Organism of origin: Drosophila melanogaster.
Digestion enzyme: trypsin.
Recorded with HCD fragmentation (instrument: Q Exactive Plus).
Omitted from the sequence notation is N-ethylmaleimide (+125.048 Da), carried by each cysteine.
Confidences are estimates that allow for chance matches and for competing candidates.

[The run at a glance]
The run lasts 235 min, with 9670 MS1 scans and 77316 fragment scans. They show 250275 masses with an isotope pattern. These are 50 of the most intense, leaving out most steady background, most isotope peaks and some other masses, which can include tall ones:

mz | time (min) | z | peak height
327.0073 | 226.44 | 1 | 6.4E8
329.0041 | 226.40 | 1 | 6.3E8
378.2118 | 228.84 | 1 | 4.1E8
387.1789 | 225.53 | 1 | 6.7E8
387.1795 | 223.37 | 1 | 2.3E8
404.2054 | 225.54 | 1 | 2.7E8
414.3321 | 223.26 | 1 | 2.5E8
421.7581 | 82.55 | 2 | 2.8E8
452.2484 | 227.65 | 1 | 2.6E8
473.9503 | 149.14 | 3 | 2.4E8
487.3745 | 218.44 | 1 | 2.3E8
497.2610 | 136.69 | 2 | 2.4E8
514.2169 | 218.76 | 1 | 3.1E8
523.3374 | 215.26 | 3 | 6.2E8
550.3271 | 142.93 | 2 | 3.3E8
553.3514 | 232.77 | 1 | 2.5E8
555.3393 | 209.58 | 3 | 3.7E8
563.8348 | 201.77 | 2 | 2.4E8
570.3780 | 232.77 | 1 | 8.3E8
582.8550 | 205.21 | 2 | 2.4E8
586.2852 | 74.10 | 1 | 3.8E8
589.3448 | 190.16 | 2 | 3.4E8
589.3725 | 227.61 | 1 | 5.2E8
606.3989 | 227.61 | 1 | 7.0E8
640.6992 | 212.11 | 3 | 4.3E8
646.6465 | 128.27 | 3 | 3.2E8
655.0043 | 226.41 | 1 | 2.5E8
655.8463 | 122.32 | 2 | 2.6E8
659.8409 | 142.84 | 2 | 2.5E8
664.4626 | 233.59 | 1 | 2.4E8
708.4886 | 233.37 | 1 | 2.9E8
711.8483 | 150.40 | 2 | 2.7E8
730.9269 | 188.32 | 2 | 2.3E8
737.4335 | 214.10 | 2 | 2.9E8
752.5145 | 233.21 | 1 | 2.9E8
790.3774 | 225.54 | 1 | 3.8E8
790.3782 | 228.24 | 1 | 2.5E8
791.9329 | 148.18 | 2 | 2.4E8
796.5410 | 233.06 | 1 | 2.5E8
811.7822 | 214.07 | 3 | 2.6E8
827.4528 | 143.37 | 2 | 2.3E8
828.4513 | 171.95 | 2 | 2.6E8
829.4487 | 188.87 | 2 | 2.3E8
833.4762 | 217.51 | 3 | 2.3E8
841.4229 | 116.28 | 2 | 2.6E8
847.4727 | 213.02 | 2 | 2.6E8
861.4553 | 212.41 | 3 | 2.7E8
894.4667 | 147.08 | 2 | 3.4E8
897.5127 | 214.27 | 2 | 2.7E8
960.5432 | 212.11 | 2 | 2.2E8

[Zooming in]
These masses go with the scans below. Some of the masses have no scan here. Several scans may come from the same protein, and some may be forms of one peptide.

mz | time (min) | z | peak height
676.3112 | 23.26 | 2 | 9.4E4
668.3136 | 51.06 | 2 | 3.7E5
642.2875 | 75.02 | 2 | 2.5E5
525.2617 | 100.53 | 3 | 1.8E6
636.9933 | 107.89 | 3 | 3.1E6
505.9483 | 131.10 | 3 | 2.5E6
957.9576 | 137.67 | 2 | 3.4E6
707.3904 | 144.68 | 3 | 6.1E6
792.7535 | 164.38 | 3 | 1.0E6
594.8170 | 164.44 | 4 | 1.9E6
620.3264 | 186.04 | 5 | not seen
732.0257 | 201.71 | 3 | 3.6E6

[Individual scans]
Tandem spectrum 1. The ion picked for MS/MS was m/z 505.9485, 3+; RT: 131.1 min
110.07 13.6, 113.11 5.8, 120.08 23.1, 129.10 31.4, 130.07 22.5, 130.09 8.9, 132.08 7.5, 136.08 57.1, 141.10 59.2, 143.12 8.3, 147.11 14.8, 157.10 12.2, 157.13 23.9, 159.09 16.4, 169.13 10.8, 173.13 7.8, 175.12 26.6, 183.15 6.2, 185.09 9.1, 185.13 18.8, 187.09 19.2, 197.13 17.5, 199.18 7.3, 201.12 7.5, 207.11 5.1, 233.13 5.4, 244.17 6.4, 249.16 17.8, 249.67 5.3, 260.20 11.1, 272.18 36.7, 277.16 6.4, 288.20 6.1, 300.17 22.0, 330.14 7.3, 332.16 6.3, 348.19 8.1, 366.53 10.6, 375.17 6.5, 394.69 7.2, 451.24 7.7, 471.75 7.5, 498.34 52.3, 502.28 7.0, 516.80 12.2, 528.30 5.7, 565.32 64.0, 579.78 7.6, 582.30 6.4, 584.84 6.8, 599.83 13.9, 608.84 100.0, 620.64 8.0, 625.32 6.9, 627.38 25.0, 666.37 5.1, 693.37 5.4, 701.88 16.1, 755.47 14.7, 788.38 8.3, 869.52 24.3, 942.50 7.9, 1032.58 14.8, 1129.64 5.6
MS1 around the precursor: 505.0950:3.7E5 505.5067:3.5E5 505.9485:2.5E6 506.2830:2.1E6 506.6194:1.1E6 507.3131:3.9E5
Peak labels:
608.84 → y10++
565.32 → y9++
136.08 → immonium Y
498.34 → y4
272.18 → a2
175.12 → y1
627.38 → y5
869.52 → y7
300.17 → b2
159.09 → immonium W
701.88 → y11++
1032.58 → y8
755.47 → y6
599.83 → y10-H2O++
516.80 → y8++
157.10 → SP-CO internal
185.09 → SP internal
375.17 → PYN internal
288.20 → y2
1129.64 → y9
693.37 → y11-NH3++
249.67 → y4++
Ranking:
* LWSPYNKEPLLR 99%
From: Connector of kinase to AP-1, isoform E (Cka, D3DML3)

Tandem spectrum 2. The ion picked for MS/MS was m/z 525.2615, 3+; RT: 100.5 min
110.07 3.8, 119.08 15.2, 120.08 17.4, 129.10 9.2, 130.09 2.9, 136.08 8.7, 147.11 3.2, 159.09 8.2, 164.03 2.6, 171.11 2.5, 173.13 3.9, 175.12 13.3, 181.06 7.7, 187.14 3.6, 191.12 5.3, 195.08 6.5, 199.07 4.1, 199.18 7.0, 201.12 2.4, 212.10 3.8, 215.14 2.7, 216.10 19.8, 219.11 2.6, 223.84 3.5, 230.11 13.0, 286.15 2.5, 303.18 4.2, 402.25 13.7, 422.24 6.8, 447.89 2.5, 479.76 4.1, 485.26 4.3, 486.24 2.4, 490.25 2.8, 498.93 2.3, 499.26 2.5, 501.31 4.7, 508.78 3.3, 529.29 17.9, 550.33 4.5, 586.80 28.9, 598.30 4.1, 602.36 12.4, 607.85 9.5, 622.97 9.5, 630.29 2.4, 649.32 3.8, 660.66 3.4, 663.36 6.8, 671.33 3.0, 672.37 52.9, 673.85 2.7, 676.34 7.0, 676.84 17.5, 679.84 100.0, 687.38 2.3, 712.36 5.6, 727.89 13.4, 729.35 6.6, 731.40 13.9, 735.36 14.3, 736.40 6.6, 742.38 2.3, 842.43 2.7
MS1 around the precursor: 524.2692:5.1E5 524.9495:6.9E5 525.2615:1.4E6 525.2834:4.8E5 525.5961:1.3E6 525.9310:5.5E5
Peak labels:
679.84 → y11++
586.80 → y10++
216.10 → b2
529.29 → y9++
735.36 → y12-NH3++
175.12 → y1
159.09 → immonium W
422.24 → y7++
479.76 → y8++
199.07 → b2-NH3
671.33 → y11-NH3++
687.38 → y6
Ranking:
* SQWDVDRAELQAR 95%
From: Connector of kinase to AP-1, isoform E (Cka, D3DML3)
Probable second peptide in the scan: TQEDRVIETVVQR, charge 3, m/z 524.95; its peaks: b2 230.11, y2 303.18, y3 402.25, y4 501.31, y5 602.36, b5 630.29, b6 729.35, y6 731.40, b7 842.43

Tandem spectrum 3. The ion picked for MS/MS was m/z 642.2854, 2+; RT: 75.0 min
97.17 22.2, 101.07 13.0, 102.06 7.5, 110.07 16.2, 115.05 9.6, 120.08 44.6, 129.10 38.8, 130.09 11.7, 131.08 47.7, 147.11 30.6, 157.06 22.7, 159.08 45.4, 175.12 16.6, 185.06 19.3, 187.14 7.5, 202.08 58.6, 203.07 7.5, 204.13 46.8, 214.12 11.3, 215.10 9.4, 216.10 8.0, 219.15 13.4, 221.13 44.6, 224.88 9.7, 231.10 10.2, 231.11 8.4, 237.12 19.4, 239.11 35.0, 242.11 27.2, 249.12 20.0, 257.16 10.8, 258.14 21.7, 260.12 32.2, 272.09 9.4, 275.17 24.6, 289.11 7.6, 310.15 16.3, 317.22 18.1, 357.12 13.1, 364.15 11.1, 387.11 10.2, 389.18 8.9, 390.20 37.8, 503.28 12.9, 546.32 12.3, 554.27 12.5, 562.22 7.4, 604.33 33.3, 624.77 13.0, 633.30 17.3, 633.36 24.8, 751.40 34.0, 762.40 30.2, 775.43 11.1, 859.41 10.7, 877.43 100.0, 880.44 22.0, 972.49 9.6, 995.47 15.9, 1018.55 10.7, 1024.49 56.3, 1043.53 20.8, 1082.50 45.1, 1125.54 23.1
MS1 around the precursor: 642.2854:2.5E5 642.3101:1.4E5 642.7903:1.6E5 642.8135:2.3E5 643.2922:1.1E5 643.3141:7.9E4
Peak labels:
202.08 → b2
1082.50 → y9
120.08 → immonium F
129.10 → y1-H2O
390.20 → y3
751.40 → y6
604.33 → y5
147.11 → y1
275.17 → y2
880.44 → y7
258.14 → y2-NH3
185.06 → b2-NH3
995.47 → y8
101.07 → immonium Q
503.28 → y4
130.09 → y1-NH3
257.16 → y2-H2O
387.11 → b4-NH3
272.09 → b3-NH3
289.11 → b3
102.06 → immonium E
Ranking:
* SNSDEFTIDQK 90%
From: Dilute class unconventional myosin, isoform C (didum, A1Z6Z8)

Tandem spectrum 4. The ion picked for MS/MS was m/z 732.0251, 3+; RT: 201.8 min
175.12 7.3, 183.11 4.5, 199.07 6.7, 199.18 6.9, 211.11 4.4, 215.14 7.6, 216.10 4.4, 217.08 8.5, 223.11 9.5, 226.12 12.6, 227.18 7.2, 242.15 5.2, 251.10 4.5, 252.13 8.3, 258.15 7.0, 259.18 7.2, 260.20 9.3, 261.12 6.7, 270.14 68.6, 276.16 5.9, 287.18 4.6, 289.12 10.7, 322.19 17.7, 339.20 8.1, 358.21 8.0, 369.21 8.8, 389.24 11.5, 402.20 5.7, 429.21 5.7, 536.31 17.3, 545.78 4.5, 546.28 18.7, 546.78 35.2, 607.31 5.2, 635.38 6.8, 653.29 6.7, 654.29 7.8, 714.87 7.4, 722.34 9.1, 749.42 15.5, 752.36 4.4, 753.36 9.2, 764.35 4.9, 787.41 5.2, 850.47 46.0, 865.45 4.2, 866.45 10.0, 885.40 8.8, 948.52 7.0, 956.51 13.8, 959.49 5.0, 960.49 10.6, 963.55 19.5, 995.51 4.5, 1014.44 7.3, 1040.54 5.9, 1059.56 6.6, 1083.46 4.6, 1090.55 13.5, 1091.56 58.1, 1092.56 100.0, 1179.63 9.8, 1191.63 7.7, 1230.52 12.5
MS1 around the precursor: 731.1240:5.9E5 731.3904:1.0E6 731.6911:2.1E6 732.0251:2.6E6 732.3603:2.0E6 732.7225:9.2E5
Peak labels:
850.47 → y7
963.55 → y8
536.31 → y4
749.42 → y6
1230.52 → b10
389.24 → y3
1179.63 → y10
223.11 → a2
722.34 → b6
885.40 → b7
1014.44 → b8
258.15 → y2-H2O
635.38 → y5
276.16 → y2
607.31 → b5
1083.46 → b9-H2O
251.10 → b2
Ranking:
* SYKLDDYESEITNVFLEK isolated at M+1 99%
From: Dilute class unconventional myosin, isoform C (didum, A1Z6Z8)

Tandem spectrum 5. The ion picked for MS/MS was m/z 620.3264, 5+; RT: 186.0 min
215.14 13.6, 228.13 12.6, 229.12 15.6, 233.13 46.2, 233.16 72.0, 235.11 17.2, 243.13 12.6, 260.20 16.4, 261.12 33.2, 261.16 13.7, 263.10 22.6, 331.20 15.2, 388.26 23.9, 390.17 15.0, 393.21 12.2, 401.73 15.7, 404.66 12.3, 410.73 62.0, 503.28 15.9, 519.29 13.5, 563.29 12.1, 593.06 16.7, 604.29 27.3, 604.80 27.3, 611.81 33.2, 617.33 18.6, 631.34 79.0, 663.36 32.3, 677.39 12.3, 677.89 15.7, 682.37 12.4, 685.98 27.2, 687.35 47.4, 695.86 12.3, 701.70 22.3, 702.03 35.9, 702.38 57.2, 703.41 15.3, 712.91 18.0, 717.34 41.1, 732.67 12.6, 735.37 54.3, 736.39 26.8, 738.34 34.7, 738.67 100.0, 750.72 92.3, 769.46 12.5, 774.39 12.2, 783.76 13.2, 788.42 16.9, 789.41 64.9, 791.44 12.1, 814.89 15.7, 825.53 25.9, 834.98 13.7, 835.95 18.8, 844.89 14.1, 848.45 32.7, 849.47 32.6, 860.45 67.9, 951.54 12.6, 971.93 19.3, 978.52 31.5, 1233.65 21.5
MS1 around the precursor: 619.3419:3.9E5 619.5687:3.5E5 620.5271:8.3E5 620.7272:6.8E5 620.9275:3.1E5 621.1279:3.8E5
Peak labels:
750.72 → y22+++
631.34 → y7
860.45 → y10
789.41 → y9
702.38 → y8
735.37 → b6
702.03 → y21+++ 13C
848.45 → b7
663.36 → y20+++
388.26 → y4
701.70 → y21+++
1233.65 → y13
835.95 → y17++
617.33 → y13++
788.42 → y23+++
503.28 → y5
519.29 → b4
Ranking:
* KKFDESIFDVAFHATKPYIASAGADGLAK 90%
From: Connector of kinase to AP-1, isoform E (Cka, D3DML3)

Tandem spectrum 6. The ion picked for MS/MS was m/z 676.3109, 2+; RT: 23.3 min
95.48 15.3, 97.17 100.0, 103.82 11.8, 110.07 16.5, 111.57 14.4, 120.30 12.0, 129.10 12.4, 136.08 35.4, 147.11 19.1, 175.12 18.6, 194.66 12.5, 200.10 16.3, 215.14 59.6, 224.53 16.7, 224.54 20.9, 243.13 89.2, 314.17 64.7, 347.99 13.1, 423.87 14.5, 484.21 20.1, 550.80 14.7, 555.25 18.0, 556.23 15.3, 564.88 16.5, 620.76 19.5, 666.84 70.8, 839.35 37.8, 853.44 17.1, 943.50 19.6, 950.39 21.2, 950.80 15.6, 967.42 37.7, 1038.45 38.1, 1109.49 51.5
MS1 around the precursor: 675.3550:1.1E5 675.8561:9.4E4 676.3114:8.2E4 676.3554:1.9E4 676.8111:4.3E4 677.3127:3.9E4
Peak labels:
243.13 → b2
314.17 → b3
215.14 → a2
1109.49 → y11
1038.45 → y10
839.35 → y8
967.42 → y9
950.39 → y9-NH3
484.21 → y9++
147.11 → y1
555.25 → y11++
200.10 → AQ internal
129.10 → y1-H2O
Ranking:
* LEAAQEM(ox)SGNTGK 90%
From: Connector of kinase to AP-1, isoform E (Cka, D3DML3)

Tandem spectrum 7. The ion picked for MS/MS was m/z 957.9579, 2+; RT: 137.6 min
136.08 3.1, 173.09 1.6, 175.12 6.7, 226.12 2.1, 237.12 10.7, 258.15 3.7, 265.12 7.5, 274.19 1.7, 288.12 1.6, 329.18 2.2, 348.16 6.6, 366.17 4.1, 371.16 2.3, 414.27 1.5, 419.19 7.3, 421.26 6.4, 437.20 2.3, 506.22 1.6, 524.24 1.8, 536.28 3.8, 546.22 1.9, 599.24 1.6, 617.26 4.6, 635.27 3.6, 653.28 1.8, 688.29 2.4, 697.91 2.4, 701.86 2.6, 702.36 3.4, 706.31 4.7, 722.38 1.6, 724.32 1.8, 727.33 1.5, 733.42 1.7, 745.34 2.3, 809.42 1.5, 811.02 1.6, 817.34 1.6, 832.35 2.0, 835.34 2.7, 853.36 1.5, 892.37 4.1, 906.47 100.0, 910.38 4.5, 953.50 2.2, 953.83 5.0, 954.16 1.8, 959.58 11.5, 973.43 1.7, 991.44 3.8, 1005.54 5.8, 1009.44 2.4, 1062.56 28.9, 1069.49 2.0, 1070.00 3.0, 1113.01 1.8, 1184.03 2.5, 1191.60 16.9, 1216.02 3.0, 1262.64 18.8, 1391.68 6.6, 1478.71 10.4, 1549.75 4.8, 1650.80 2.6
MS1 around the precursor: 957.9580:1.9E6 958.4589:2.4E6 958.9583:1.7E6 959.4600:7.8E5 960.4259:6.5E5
Peak labels:
906.47 → y8
1062.56 → y10
1262.64 → y12
1191.60 → y11
237.12 → a2
1478.71 → y14
265.12 → b2
419.19 → b4-H2O
175.12 → y1
1391.68 → y13
348.16 → b3-H2O
421.26 → y3
1005.54 → y9
1549.75 → y15
706.31 → b7-H2O
910.38 → b9
892.37 → b9-H2O
366.17 → b3
991.44 → b10-H2O
536.28 → y4
635.27 → b6-H2O
136.08 → immonium Y
835.34 → b8-H2O
1650.80 → y16
1009.44 → b10
437.20 → b4
653.28 → b6
724.32 → b7
524.24 → b5
274.19 → y2
173.09 → TA internal
506.22 → b5-H2O
722.38 → y6
288.12 → ASE internal
853.36 → b8
809.42 → y7
Ranking:
* TYTASEAEGVPSSVDFVR 99%
From: Connector of kinase to AP-1, isoform E (Cka, D3DML3)

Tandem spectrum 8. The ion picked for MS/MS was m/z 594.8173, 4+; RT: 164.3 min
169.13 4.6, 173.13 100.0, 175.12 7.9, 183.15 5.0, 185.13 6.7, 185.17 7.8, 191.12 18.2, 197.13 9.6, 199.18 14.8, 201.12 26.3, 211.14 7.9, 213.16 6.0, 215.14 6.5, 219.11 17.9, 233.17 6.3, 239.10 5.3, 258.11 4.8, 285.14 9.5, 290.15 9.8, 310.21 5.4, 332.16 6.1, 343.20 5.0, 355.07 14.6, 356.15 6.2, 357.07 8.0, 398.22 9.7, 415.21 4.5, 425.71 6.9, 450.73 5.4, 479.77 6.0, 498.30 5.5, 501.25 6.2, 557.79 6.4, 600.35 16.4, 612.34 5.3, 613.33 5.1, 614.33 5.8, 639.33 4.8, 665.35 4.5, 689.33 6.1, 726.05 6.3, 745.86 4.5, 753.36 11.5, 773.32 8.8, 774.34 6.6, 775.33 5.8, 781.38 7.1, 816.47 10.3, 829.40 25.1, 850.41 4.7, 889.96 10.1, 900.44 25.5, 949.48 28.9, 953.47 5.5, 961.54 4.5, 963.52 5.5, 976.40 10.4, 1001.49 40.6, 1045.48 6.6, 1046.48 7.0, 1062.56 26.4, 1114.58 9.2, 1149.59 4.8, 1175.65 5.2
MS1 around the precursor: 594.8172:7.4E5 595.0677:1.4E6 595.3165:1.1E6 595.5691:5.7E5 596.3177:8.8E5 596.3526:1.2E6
Peak labels:
173.13 → a2
1001.49 → y9
949.48 → y17-H2O++
201.12 → b2
900.44 → y8
829.40 → y7
889.96 → y16++
398.22 → IFH internal
197.13 → PV internal
285.14 → FH internal
1114.58 → y10
185.17 → VL-CO internal
215.14 → IT internal
557.79 → y10++
726.05 → y19+++
356.15 → PEE internal
501.25 → y9++
213.16 → VL internal
614.33 → y11++
498.30 → y4
953.47 → b8
310.21 → PVL internal
450.73 → y8++
613.33 → y5
1149.59 → b10
639.33 → y17+++
169.13 → PV-CO internal
665.35 → PEEPVL internal
415.21 → y7++
Ranking:
* SLIFHPEEPVLITASEDHTLK 99%
From: Connector of kinase to AP-1, isoform E (Cka, D3DML3)

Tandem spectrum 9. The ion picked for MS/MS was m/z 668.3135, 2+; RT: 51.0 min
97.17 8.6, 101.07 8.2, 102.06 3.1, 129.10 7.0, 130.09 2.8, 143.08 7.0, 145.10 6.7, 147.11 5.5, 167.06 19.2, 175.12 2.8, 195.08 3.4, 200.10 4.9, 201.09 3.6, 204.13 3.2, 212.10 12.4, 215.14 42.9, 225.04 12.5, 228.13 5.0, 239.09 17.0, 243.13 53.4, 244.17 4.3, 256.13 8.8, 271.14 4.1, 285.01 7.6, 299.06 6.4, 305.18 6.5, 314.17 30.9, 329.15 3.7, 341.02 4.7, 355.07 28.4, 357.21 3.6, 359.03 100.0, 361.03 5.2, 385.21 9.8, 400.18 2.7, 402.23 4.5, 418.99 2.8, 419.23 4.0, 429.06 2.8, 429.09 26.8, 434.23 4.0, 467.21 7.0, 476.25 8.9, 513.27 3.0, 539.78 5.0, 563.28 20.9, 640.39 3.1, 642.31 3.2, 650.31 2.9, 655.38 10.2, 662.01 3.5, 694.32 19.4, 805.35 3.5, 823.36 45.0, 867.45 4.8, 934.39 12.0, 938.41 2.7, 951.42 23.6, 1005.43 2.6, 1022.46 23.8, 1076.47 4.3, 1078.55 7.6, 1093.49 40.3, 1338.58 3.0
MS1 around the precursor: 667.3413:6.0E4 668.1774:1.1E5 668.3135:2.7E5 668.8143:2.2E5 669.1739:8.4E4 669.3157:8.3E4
Against scan 6, the neutral mass is about 15.99 Da lighter. Recurring here: that scan's b2, b3 and y1. Moved by the same mass: scan 6's y8 to 823.36, y9 to 951.42, y10 to 1022.46, y11 to 1093.49.
Peak labels:
243.13 → b2
823.36 → y8
215.14 → a2
1093.49 → y11
314.17 → b3
1022.46 → y10
951.42 → y9
563.28 → y6
694.32 → y7
934.39 → y9-NH3
385.21 → b4
476.25 → y5
101.07 → immonium Q
143.08 → AA internal
467.21 → y9-H2O++
129.10 → y1-H2O
305.18 → y3
147.11 → y1
200.10 → AQ internal
1076.47 → y11-NH3
271.14 → AAQ internal
419.23 → y4
329.15 → AQE internal
357.21 → a4
201.09 → EA internal
805.35 → y8-H2O
642.31 → b6
204.13 → y2
102.06 → immonium E
513.27 → b5
130.09 → y1-NH3
400.18 → EAAQ internal
1005.43 → y10-NH3
Ranking:
* LEAAQEMSGNTGK 99%
From: Connector of kinase to AP-1, isoform E (Cka, D3DML3)

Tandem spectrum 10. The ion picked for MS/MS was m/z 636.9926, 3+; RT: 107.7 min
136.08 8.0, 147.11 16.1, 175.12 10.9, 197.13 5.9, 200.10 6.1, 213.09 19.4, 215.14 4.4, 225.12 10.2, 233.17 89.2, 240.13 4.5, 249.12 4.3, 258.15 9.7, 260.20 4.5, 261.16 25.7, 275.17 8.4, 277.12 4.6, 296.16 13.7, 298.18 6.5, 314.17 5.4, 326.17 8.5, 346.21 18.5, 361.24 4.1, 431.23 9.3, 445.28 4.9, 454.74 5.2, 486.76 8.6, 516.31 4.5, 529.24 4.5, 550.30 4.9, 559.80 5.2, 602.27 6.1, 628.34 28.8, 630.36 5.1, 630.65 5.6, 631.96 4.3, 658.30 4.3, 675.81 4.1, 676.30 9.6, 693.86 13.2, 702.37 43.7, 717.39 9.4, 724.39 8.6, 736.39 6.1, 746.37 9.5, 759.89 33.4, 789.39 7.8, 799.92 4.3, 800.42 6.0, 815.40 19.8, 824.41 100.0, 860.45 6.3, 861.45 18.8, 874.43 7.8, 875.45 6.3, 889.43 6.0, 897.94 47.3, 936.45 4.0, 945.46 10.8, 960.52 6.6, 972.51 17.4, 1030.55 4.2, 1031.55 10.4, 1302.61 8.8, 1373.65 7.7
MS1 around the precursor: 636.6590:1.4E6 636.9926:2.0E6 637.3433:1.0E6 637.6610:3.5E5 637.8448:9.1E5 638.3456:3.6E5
Peak labels: none made
Ranking: no reliable match

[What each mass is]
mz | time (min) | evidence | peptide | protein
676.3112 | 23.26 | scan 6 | LEAAQEM(ox)SGNTGK | Cka
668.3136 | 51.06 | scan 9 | LEAAQEMSGNTGK | Cka
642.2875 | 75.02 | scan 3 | SNSDEFTIDQK | didum
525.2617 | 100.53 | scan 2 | SQWDVDRAELQAR | Cka
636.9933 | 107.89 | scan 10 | no label | -
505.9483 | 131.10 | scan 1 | LWSPYNKEPLLR | Cka
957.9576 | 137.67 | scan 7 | TYTASEAEGVPSSVDFVR | Cka
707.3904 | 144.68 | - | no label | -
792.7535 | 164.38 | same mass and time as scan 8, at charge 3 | SLIFHPEEPVLITASEDHTLK | Cka
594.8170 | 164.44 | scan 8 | SLIFHPEEPVLITASEDHTLK | Cka
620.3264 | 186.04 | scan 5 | KKFDESIFDVAFHATKPYIASAGADGLAK | Cka
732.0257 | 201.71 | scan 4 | SYKLDDYESEITNVFLEK isolated at M+1 | didum

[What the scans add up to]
- Scans 1, 2, 5, 6, 7, 8 and 9: 6 peptides of Connector of kinase to AP-1, isoform E (Cka, D3DML3). These scans cover residues 118-130, 439-459, 564-593, 622-634 and 718-746 of its 749 residues.
- Scans 3 and 4: 2 peptides of Dilute class unconventional myosin, isoform C (didum, A1Z6Z8). These scans cover residues 1726-1743 and 1756-1766 of its 1800 residues.